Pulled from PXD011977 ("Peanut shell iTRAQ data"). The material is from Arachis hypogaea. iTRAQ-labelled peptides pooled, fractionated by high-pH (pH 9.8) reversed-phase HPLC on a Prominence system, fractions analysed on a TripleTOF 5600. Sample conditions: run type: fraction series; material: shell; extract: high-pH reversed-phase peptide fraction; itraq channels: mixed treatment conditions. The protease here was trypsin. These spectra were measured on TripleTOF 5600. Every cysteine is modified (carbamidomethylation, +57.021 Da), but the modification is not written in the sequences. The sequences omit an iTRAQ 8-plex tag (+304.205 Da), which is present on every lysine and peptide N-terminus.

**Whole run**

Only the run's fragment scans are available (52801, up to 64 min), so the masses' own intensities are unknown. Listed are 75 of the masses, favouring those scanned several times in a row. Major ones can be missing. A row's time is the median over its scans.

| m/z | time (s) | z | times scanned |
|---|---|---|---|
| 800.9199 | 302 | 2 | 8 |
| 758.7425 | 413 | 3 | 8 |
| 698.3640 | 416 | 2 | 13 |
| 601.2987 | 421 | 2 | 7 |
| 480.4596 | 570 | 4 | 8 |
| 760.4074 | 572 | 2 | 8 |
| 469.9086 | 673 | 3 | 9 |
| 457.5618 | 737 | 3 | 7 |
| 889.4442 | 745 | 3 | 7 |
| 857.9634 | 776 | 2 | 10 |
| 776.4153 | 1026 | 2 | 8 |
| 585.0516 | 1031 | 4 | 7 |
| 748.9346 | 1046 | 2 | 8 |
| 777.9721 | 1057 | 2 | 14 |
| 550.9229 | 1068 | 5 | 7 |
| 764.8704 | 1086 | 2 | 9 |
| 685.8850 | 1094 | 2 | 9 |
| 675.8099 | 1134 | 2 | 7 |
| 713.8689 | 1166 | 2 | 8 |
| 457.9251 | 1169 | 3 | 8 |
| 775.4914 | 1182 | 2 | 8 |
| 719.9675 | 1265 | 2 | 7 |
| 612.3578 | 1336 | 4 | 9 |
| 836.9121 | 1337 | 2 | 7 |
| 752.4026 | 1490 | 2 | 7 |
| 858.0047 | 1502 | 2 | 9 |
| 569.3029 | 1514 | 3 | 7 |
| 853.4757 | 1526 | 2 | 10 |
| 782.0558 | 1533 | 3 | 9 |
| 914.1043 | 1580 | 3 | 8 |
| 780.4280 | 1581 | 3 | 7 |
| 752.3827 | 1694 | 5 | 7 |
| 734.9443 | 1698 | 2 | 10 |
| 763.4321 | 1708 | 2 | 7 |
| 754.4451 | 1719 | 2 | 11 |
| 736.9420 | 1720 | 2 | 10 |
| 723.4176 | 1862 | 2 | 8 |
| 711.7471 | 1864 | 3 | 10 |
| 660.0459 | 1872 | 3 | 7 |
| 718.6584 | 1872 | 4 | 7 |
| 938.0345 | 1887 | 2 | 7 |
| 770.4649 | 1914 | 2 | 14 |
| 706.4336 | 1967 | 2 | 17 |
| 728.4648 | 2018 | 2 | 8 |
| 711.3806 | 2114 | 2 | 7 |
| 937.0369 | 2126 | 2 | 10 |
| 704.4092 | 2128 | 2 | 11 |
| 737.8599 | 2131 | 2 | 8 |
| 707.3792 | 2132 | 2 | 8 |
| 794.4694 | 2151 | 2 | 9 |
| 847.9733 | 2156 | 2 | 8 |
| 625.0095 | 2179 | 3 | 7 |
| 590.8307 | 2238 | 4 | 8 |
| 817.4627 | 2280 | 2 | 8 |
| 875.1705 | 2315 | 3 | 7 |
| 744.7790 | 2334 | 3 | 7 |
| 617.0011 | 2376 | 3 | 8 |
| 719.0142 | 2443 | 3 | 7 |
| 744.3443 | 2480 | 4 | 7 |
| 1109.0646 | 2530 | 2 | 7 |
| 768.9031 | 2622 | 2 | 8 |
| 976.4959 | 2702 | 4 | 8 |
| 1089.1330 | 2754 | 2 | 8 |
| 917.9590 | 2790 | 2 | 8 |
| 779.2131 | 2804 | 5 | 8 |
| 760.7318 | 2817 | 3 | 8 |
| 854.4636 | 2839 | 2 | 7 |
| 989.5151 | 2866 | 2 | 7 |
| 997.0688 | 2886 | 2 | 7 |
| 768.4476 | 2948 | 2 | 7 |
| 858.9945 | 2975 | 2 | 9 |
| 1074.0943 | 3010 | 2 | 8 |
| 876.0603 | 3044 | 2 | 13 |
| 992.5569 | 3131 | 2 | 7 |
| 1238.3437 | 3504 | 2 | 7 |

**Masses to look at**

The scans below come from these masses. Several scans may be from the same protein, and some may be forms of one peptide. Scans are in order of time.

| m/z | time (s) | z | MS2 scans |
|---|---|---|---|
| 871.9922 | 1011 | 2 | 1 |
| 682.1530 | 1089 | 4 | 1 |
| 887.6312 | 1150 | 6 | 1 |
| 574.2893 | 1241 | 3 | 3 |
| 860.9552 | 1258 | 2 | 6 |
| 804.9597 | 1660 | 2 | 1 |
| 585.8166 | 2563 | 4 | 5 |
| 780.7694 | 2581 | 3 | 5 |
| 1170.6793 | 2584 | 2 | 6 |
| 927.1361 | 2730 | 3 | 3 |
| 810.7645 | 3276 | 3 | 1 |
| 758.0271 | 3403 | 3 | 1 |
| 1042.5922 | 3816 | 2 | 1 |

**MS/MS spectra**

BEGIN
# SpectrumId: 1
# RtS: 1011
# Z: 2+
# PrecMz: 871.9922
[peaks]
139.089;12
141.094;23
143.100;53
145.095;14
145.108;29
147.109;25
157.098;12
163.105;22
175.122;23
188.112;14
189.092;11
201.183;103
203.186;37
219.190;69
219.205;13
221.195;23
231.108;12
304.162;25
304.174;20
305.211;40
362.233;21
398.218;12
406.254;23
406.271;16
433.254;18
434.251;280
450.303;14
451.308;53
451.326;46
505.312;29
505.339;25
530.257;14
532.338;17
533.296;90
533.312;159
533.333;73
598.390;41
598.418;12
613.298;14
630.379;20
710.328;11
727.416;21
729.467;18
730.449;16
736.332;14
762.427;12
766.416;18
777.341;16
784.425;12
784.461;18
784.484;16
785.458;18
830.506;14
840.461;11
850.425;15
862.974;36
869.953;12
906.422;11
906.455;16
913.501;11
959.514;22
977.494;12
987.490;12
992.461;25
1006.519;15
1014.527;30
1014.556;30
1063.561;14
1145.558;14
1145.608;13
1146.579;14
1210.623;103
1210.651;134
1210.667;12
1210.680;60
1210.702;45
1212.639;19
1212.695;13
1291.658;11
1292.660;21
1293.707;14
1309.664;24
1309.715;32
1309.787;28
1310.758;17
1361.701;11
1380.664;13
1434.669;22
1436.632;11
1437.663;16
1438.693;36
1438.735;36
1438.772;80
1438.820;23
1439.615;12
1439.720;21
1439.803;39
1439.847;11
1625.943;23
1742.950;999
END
Match: EVPVTEGEFK (very high, 99%)
Source protein: Cytochrome b5 heme-binding domain-containing protein (Ahy_A05g021999, A0A445CZB2)
Labelled peaks: [(406.254, "a1"), (434.251, "b1"), (451.326, "y1"), (505.339, "a2"), (533.333, "b2"), (598.390, "y2"), (630.379, "b3"), (727.416, "y3"), (784.461, "y4"), (830.506, "b5"), (862.974, "precursor-H2O 2+"), (913.501, "y5"), (1014.527, "y6"), (1145.608, "b8"), (1210.667, "y8"), (1292.660, "b9"), (1309.715, "y9")]

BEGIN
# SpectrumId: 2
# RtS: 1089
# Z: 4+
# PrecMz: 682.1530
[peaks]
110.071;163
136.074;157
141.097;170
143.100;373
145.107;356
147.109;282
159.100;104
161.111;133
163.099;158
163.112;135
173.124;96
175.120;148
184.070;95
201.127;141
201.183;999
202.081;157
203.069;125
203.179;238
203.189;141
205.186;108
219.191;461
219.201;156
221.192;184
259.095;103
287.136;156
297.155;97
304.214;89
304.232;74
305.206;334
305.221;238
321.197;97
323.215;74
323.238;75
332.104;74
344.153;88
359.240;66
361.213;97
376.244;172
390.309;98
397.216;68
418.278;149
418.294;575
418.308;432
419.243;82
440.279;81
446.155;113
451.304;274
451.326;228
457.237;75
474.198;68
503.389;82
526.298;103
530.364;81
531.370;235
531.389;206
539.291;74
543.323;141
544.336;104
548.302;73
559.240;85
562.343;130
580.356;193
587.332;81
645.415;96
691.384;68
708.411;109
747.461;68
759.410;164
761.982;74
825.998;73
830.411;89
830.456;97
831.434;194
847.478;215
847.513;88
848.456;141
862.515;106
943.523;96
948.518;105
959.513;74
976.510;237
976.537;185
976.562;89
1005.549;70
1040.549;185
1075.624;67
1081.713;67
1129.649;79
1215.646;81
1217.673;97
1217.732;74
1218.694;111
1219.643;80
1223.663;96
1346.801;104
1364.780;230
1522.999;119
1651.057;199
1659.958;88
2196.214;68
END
Match: IINSDEVQSVVRPTKK (very high, 99%)
Source protein: Large ribosomal subunit protein uL4 C-terminal domain-containing protein (Ahy_A06g025937, A0A445CJ19)
Labelled peaks: [(390.309, "a1"), (418.294, "b1"), (451.326, "y1"), (503.389, "a2"), (531.389, "b2"), (645.415, "b3"), (830.456, "b5-NH3"), (847.478, "b5"), (959.513, "b6-NH3"), (976.537, "b6"), (1081.713, "y4"), (1129.649, "b15-NH3 2+"), (1522.999, "y8"), (1651.057, "y9")]

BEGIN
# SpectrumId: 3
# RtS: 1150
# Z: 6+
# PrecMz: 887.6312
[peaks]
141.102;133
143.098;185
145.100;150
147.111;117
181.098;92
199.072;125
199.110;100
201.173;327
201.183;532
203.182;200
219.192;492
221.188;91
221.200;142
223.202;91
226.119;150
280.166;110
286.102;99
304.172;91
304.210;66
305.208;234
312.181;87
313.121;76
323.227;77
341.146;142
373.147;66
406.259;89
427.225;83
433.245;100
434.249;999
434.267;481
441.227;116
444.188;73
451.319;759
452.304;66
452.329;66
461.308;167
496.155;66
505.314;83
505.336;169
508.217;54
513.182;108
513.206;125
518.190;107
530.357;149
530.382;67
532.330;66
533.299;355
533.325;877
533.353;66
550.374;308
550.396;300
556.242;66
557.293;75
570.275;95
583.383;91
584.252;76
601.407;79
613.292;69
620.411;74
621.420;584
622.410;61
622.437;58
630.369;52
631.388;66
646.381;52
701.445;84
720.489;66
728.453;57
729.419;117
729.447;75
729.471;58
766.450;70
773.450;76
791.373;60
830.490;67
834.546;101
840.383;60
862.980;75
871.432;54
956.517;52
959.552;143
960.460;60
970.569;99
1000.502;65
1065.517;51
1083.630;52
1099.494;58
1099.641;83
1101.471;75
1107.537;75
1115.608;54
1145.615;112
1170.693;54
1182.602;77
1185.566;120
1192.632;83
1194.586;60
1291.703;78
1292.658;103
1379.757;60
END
Compared with scan 1, this peptide measures about 3577.77 Da heavier. The peaks in common include that scan's b1, b2, b3, b5, b8, b9 and y1.
Match: EVPVTEGEFKGESSESSPQDGDAPKPTIEEGGSSENVAVK (high, 90%)
Source protein: Cytochrome b5 heme-binding domain-containing protein (Ahy_A05g021999, A0A445CZB2)
Labelled peaks: [(341.146, "int(PQD)"), (406.259, "a1"), (434.249, "b1"), (451.319, "y1"), (505.336, "a2"), (533.325, "b2"), (533.353, "y2-NH3"), (550.396, "y2"), (570.275, "int(PTIEE)"), (621.420, "y3"), (630.369, "b3"), (701.445, "a4"), (720.489, "y4"), (729.447, "b4"), (830.490, "b5"), (834.546, "y5"), (862.980, "b10 2+"), (959.552, "b6"), (1145.615, "b8"), (1194.586, "b17 2+"), (1292.658, "b9")]

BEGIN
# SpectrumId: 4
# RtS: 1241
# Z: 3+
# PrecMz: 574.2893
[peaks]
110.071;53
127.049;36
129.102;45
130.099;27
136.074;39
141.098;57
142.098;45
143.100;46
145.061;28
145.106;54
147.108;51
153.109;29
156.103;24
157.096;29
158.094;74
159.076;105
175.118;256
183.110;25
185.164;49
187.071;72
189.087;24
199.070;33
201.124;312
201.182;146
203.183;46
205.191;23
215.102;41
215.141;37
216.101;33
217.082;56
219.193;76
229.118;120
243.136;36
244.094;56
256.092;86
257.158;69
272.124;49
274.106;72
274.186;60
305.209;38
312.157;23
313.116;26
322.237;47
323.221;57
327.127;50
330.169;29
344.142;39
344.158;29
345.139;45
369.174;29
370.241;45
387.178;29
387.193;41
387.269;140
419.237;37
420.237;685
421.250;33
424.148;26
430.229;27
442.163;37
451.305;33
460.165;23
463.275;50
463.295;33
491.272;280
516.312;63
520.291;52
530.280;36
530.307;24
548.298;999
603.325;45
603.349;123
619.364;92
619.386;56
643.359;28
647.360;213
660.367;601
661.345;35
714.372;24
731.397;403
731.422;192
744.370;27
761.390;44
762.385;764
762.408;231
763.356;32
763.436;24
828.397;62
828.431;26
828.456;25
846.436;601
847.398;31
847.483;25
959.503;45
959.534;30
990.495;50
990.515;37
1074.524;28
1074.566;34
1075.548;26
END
Match: DAGVDIDAGSELVR (very high, 99%)
Source protein: phosphoribosylformylglycinamidine cyclo-ligase (Ahy_B03g063715, A0A444ZXS9)
Labelled peaks: [(127.049, "int(GS-H2O)"), (129.102, "int(GV-CO)"), (145.061, "int(GS)"), (157.096, "int(GV)"), (158.094, "y1-NH3"), (159.076, "int(DA-CO)"), (175.118, "y1"), (187.071, "int(DA)"), (189.087, "int(SE-CO)"), (199.070, "int(SE-H2O)"), (201.124, "int(DI-CO)"), (215.102, "int(VD)"), (217.082, "int(SE)"), (229.118, "int(DI)"), (257.158, "y2-NH3"), (272.124, "int(GVD)"), (274.186, "y2"), (305.209, "tag ion"), (344.142, "int(DID)"), (345.139, "int(AGSE)"), (370.241, "y3-NH3"), (387.269, "y3"), (420.237, "b1"), (463.275, "a2"), (491.272, "b2"), (516.312, "y4"), (520.291, "a3"), (530.280, "b3-H2O"), (548.298, "b3"), (603.349, "y5"), (619.364, "a4"), (647.360, "b4"), (660.367, "y6"), (714.372, "y7-NH3"), (731.397, "y7"), (744.370, "b5-H2O"), (762.385, "b5"), (828.431, "y8-H2O"), (846.436, "y8"), (959.503, "y9"), (990.495, "b7"), (1074.524, "y10")]

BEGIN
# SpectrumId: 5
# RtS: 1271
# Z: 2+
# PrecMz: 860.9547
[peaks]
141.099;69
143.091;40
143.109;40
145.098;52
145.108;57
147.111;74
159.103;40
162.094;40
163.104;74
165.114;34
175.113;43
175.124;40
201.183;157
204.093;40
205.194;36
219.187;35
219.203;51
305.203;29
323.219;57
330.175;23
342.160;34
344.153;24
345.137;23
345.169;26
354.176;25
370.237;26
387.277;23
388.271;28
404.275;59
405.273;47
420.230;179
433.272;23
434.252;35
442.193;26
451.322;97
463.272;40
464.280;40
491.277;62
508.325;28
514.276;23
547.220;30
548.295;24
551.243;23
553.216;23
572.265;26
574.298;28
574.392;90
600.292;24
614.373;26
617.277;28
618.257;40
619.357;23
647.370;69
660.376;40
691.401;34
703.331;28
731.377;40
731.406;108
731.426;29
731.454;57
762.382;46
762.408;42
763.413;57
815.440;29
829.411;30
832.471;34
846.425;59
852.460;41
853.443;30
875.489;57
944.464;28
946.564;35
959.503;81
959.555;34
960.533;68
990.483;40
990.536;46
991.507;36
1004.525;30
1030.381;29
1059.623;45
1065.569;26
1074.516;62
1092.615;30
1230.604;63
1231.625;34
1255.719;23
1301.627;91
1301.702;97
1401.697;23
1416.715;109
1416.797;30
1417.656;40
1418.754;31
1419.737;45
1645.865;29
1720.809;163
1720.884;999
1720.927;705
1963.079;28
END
Same neutral mass as scan 4, at another charge. Shared peaks include that scan's b3, b4, b5, y3, y6, y7, y8 and y9.
Match: DAGVDIDAGSELVR (high, 90%)
Source protein: phosphoribosylformylglycinamidine cyclo-ligase (Ahy_B03g063715, A0A444ZXS9)
Labelled peaks: [(387.277, "y3"), (491.277, "b2"), (548.295, "b3"), (647.370, "b4"), (660.376, "y6"), (731.406, "y7"), (762.382, "b5"), (829.411, "y8-NH3"), (846.425, "y8"), (875.489, "b6"), (959.503, "y9")]

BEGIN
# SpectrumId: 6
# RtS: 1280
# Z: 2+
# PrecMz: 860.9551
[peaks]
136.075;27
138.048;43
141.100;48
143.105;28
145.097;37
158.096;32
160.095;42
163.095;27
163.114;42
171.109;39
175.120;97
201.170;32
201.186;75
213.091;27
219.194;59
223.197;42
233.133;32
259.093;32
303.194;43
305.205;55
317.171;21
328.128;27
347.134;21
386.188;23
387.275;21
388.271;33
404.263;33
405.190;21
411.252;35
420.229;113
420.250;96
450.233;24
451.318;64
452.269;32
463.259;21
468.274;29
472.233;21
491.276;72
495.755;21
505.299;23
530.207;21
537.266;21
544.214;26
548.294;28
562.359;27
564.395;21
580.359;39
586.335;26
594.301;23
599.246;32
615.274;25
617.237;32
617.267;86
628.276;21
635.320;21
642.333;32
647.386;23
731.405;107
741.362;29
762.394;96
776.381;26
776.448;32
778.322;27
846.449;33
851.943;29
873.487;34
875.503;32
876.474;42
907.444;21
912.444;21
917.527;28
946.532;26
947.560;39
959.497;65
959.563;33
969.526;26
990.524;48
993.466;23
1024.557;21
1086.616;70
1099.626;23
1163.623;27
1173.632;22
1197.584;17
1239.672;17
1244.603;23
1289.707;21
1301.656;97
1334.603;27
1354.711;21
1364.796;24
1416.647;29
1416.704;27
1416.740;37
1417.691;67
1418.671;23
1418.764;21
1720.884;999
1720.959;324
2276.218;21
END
Same precursor as scan 5 and at about the same time. Recurring here: that scan's b2, b3, b5, y3, y7 and y9.
Match: DAGVDIDAGSELVR (high, 90%)
Source protein: phosphoribosylformylglycinamidine cyclo-ligase (Ahy_B03g063715, A0A444ZXS9)
Labelled peaks: [(175.120, "y1"), (387.275, "y3"), (491.276, "b2"), (548.294, "b3"), (642.333, "y13-H2O 2+"), (731.405, "y7"), (762.394, "b5"), (851.943, "precursor-H2O 2+"), (959.497, "y9"), (1173.632, "y11"), (1301.656, "y13")]

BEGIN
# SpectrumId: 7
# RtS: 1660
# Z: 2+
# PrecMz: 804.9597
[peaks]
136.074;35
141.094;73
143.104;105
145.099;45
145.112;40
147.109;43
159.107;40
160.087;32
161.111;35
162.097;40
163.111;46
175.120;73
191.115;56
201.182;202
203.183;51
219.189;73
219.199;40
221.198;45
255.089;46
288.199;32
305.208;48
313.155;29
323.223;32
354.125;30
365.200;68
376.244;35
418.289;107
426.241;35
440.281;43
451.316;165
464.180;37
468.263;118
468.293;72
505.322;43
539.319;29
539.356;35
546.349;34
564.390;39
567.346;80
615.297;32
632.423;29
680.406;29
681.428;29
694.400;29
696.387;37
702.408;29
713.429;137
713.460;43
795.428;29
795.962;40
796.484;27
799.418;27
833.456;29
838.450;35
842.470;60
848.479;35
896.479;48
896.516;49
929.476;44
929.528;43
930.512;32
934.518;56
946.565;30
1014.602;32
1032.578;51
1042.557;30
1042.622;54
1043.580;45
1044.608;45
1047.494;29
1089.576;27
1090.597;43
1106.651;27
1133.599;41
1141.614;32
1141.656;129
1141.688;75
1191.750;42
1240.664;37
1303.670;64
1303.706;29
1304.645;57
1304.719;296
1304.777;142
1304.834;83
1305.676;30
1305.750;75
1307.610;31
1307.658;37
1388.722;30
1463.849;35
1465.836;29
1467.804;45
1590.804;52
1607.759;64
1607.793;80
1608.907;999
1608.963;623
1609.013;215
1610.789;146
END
Match: YVLSEPTNLIR (high, 90%)
Source protein: DC-UbP/UBTD2 N-terminal domain-containing protein (Ahy_A07g037215, A0A445CI31)
Labelled peaks: [(136.074, "Imm-Y"), (175.120, "y1"), (288.199, "y2"), (440.281, "a1"), (539.356, "a2"), (567.346, "b2"), (713.429, "y6"), (795.962, "precursor-H2O 2+"), (842.470, "y7"), (896.516, "b5"), (1141.656, "y10"), (1303.706, "b9-H2O"), (1304.719, "b9-NH3")]

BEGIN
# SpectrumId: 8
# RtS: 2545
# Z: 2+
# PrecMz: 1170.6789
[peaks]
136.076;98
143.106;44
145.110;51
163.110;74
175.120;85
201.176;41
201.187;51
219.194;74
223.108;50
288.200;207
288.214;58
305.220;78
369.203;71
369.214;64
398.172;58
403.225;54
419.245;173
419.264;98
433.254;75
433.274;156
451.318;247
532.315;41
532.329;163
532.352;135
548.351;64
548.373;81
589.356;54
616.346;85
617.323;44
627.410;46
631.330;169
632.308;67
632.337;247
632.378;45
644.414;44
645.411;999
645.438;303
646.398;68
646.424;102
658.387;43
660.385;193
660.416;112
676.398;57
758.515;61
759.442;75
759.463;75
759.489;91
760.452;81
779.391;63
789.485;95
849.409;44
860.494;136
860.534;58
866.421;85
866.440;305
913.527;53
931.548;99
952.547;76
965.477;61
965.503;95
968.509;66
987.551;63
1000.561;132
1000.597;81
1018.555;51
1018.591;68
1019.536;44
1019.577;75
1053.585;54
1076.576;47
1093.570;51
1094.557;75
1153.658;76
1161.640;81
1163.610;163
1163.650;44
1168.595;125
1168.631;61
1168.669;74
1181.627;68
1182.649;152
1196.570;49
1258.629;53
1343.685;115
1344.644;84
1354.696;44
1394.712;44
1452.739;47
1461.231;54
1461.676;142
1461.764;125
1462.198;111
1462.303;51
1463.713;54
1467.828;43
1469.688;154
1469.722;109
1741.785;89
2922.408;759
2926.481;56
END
Match: QVGSLYTDWDLLPPK (very high, 99%)
Source protein: Calreticulin (Ahy_A09g044816, A0A445BKU9)
Labelled peaks: [(136.076, "Imm-Y"), (433.274, "b1"), (451.318, "y1"), (548.373, "y2"), (589.356, "b3"), (645.411, "y3"), (658.387, "b4-H2O"), (676.398, "b4"), (758.515, "y4"), (789.485, "b5"), (952.547, "b6"), (1053.585, "b7"), (1161.640, "precursor-H2O 2+"), (1168.631, "b8"), (1354.696, "b9"), (1469.722, "b10")]

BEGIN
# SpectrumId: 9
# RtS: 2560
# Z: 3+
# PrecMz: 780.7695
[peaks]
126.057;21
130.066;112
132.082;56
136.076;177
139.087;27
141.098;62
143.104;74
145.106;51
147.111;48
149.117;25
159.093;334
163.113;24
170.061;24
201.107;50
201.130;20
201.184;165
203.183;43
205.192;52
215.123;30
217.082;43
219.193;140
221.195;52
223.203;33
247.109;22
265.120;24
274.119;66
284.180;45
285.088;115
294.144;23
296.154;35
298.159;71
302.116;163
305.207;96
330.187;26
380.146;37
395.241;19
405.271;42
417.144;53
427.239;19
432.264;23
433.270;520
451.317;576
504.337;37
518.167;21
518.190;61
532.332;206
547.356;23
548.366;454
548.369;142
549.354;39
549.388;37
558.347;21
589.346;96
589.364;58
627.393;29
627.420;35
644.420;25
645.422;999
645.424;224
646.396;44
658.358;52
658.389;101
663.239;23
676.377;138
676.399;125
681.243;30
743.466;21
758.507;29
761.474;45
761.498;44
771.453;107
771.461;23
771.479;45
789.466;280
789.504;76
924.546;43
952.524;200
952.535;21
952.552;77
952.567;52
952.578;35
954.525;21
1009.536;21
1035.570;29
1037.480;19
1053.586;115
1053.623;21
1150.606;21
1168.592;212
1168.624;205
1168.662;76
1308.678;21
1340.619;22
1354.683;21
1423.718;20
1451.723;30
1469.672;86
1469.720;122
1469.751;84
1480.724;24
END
Same neutral mass as scan 8, at another charge and at about the same time. Recurring here: scan 8's b7, b8, b9, b10, y1, y2, y3 and y4.
Match: QVGSLYTDWDLLPPK (very high, 99%)
Source protein: Calreticulin (Ahy_A09g044816, A0A445BKU9)
Labelled peaks: [(136.076, "Imm-Y"), (159.093, "Imm-W"), (380.146, "int(YTD)"), (405.271, "a1"), (433.270, "b1"), (451.317, "y1"), (504.337, "a2"), (518.190, "int(TDWD)"), (532.332, "b2"), (548.369, "y2"), (589.364, "b3"), (645.424, "y3"), (658.389, "b4-H2O"), (676.399, "b4"), (758.507, "y4"), (771.461, "b5-H2O"), (789.466, "b5"), (924.546, "a6"), (952.535, "b6"), (954.525, "y14 2+"), (1035.570, "b7-H2O"), (1053.586, "b7"), (1150.606, "b8-H2O"), (1168.624, "b8"), (1354.683, "b9"), (1451.723, "b10-H2O"), (1469.720, "b10")]

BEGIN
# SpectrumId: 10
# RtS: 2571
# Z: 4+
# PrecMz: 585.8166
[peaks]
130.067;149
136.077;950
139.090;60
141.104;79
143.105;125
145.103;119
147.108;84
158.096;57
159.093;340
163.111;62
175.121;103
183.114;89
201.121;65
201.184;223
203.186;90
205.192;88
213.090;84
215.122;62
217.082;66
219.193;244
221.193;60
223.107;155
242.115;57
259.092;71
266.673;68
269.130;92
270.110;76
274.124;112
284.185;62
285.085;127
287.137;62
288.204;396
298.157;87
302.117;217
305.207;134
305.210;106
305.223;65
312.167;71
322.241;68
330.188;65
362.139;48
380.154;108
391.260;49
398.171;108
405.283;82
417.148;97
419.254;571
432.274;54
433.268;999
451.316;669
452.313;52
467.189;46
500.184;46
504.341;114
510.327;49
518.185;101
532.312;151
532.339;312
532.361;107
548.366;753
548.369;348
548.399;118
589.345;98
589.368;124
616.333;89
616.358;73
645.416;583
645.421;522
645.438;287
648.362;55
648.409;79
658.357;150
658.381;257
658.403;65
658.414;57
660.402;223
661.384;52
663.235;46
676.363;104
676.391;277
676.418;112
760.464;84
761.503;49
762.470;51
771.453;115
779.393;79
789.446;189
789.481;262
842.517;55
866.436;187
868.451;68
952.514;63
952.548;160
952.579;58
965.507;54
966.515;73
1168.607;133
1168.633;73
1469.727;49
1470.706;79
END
Same neutral mass as scan 9, in a different charge state and at about the same time. The peaks in common include that scan's b4, b5, b6, b8, b10, y1, y2 and y3.
Match: QVGSLYTDWDLLPPK (very high, 99%)
Source protein: Calreticulin (Ahy_A09g044816, A0A445BKU9)
Labelled peaks: [(136.077, "Imm-Y"), (159.093, "Imm-W"), (305.210, "tag ion"), (405.283, "a1"), (433.268, "b1"), (451.316, "y1"), (504.341, "a2"), (518.185, "int(TDWD)"), (532.339, "b2"), (548.369, "y2"), (589.368, "b3"), (645.421, "y3"), (658.381, "b4-H2O"), (676.391, "b4"), (771.453, "b5-H2O"), (789.481, "b5"), (952.548, "b6"), (1168.607, "b8"), (1469.727, "b10")]

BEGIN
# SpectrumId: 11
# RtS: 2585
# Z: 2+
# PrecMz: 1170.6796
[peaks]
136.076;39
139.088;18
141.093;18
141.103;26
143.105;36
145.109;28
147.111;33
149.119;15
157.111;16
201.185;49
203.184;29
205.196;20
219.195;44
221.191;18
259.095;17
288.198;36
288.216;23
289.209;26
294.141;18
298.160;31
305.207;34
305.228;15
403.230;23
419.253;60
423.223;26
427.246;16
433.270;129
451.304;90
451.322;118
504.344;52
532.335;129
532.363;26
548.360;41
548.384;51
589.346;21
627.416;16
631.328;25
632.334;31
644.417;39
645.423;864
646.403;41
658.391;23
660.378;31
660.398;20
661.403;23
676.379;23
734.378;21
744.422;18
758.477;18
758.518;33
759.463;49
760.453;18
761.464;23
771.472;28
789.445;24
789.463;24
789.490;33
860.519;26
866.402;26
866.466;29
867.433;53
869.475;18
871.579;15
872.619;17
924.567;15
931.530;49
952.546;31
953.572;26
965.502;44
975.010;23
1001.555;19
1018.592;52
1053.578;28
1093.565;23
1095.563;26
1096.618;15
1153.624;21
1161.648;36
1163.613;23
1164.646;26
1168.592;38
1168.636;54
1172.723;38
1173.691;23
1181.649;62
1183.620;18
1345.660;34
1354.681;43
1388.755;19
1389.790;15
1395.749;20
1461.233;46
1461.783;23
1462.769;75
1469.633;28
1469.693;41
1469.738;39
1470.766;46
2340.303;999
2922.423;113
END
Same precursor as scan 8. The peaks in common include that scan's b7, b8, b9, b10, y1, y2, y3 and y4.
Match: QVGSLYTDWDLLPPK (very high, 99%)
Source protein: Calreticulin (Ahy_A09g044816, A0A445BKU9)
Labelled peaks: [(136.076, "Imm-Y"), (433.270, "b1"), (451.322, "y1"), (504.344, "a2"), (532.335, "b2"), (548.360, "y2"), (627.416, "y3-H2O"), (645.423, "y3"), (658.391, "b4-H2O"), (758.518, "y4"), (771.472, "b5-H2O"), (789.490, "b5"), (871.579, "y5"), (952.546, "b6"), (1053.578, "b7"), (1161.648, "precursor-H2O 2+"), (1168.636, "b8"), (1354.681, "b9"), (1388.755, "y9"), (1469.738, "b10"), (2340.303, "precursor")]

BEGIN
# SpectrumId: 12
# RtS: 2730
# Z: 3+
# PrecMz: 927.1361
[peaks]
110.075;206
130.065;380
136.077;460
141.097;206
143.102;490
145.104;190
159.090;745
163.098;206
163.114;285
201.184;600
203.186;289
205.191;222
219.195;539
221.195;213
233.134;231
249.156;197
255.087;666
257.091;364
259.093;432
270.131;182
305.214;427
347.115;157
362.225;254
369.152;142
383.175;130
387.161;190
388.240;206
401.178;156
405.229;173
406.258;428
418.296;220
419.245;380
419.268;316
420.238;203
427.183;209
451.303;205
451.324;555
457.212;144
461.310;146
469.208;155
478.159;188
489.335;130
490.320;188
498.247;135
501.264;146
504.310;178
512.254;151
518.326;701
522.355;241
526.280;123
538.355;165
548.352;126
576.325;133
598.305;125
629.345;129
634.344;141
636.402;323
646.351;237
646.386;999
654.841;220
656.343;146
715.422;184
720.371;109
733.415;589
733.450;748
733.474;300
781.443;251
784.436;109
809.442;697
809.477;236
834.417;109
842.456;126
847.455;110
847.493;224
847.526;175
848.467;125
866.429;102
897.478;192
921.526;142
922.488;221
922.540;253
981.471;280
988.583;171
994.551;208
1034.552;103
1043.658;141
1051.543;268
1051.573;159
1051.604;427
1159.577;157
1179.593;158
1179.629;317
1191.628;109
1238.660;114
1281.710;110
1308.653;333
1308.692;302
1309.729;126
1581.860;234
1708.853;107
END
Match: NVQYLEQEWCMFNPNAK (very high, 99%)
Source protein: glucan endo-1,3-beta-D-glucosidase (Ahy_A06g029281, A0A445CSY3)
Labelled peaks: [(136.077, "Imm-Y"), (159.090, "Imm-W"), (305.214, "tag ion"), (451.324, "y1"), (478.159, "int(WCM)"), (490.320, "a2"), (518.326, "b2"), (522.355, "y2"), (629.345, "b3-NH3"), (636.402, "y3"), (646.386, "b3"), (733.450, "y4"), (809.442, "b4"), (847.493, "y5"), (922.540, "b5"), (994.551, "y6"), (1034.552, "b6-NH3"), (1051.573, "b6"), (1179.629, "b7"), (1308.692, "b8")]

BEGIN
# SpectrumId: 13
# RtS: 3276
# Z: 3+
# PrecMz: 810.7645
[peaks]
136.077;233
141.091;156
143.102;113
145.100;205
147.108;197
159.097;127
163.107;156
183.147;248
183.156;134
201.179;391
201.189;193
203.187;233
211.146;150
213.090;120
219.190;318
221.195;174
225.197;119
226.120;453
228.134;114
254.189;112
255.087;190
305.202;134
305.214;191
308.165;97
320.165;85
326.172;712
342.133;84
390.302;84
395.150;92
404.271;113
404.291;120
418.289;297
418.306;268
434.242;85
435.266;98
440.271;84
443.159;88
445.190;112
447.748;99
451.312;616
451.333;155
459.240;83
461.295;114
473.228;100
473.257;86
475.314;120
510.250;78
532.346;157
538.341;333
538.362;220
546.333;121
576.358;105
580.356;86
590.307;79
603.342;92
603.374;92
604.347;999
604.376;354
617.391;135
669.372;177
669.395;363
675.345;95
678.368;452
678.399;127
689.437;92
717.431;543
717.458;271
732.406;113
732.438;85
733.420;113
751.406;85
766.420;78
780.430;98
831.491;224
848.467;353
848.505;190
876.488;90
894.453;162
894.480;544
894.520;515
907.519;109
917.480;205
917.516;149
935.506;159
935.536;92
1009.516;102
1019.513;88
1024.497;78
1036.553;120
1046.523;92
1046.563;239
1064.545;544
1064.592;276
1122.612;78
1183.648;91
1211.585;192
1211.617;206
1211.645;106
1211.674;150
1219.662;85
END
Match: LGEIMSEFPLDPQMSK (very high, 99%)
Source protein: RNA helicase (Ahy_B07g086463, A0A444YA51)
Labelled peaks: [(390.302, "a1"), (418.289, "b1"), (447.748, "y5 2+"), (451.312, "y1"), (475.314, "b2"), (538.341, "y2"), (576.358, "a3"), (604.347, "b3"), (669.395, "y3"), (675.345, "y9-NH3 2+"), (717.458, "b4"), (780.430, "y4-NH3"), (848.467, "b5"), (876.488, "y5-H2O"), (894.520, "y5"), (917.516, "b6-H2O"), (935.506, "b6"), (1009.516, "y6"), (1036.553, "a7"), (1046.563, "b7-H2O"), (1064.545, "b7"), (1122.612, "y7"), (1211.617, "b8"), (1219.662, "y8")]

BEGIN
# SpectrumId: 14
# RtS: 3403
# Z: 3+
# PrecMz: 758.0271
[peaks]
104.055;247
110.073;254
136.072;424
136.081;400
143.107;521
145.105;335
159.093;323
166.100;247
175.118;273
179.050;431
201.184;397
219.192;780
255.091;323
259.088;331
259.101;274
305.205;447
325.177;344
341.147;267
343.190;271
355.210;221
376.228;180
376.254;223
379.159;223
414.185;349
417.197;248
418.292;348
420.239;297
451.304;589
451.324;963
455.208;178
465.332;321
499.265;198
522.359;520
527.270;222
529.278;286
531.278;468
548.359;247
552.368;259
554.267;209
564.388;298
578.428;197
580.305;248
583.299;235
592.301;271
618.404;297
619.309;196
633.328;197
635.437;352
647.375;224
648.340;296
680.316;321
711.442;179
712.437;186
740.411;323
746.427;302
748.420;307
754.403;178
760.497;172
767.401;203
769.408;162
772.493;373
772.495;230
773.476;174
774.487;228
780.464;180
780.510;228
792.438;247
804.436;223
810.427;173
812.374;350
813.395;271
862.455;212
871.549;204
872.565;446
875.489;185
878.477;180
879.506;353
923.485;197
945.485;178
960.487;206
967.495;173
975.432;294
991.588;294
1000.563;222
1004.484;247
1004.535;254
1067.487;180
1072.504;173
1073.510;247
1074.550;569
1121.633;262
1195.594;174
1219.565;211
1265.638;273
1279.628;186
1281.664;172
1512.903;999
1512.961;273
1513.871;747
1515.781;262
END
Match: unassigned

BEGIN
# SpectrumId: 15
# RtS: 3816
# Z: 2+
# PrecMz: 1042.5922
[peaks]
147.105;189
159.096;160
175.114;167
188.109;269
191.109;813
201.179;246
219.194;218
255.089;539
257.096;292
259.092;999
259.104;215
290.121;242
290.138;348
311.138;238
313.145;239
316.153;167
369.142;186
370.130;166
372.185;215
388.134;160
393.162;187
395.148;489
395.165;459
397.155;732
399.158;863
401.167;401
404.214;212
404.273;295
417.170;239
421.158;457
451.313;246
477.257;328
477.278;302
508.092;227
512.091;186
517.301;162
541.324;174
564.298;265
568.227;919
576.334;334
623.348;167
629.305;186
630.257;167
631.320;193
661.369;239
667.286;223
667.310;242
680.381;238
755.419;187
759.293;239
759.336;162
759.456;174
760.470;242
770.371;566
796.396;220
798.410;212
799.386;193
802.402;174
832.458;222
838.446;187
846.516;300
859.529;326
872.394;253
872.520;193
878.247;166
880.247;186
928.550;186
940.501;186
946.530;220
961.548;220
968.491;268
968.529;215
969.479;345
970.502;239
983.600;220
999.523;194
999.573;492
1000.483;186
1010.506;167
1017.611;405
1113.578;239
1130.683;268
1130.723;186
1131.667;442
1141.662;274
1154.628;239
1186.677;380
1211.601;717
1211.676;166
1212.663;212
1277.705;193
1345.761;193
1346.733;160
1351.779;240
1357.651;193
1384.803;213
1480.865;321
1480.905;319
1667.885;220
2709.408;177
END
Match: GDVYGFGIVLLELATGR (high, 90%)
Source protein: Protein kinase domain-containing protein (Ahy_B06g085130, A0A444YTK6)
Labelled peaks: [(316.153, "y3-NH3"), (404.214, "y4"), (477.257, "b2"), (517.301, "y5"), (576.334, "b3"), (796.396, "b5"), (872.520, "y8"), (1000.483, "b7"), (1113.578, "b8"), (1141.662, "y11"), (1212.663, "b9"), (1345.761, "y13")]

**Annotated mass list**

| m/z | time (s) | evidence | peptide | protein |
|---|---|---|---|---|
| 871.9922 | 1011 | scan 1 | EVPVTEGEFK | Cytochrome b5 heme-binding domain-containing protein (A0A445CZB2) |
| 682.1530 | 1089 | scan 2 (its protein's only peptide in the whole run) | IINSDEVQSVVRPTKK | Large ribosomal subunit protein uL4 C-terminal domain-containing protein (A0A445CJ19) (rests on one peptide) |
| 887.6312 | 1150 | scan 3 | EVPVTEGEFKGESSESSPQDGDAPKPTIEEGGSSENVAVK | Cytochrome b5 heme-binding domain-containing protein (A0A445CZB2) |
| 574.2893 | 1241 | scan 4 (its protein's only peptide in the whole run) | DAGVDIDAGSELVR | phosphoribosylformylglycinamidine cyclo-ligase (A0A444ZXS9) (rests on one peptide) |
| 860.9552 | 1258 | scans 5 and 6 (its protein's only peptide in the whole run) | DAGVDIDAGSELVR | phosphoribosylformylglycinamidine cyclo-ligase (A0A444ZXS9) (rests on one peptide) |
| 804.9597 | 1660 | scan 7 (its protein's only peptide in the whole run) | YVLSEPTNLIR | DC-UbP/UBTD2 N-terminal domain-containing protein (A0A445CI31) (rests on one peptide) |
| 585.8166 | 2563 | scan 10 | QVGSLYTDWDLLPPK | Calreticulin (A0A445BKU9) |
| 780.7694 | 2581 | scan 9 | QVGSLYTDWDLLPPK | Calreticulin (A0A445BKU9) |
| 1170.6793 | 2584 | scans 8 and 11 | QVGSLYTDWDLLPPK | Calreticulin (A0A445BKU9) |
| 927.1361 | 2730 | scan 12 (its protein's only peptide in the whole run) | NVQYLEQEWCMFNPNAK | glucan endo-1,3-beta-D-glucosidase (A0A445CSY3) (rests on one peptide) |
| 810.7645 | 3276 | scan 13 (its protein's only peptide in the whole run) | LGEIMSEFPLDPQMSK | RNA helicase (A0A444YA51) (rests on one peptide) |
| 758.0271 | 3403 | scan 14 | unassigned | - |
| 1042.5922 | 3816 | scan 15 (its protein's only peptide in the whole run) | GDVYGFGIVLLELATGR | Protein kinase domain-containing protein (A0A444YTK6) (rests on one peptide) |

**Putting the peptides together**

- Scans 1 and 3: 2 peptides of Cytochrome b5 heme-binding domain-containing protein (Ahy_A05g021999, A0A445CZB2). These scans cover residues 170-209 of its 222 residues.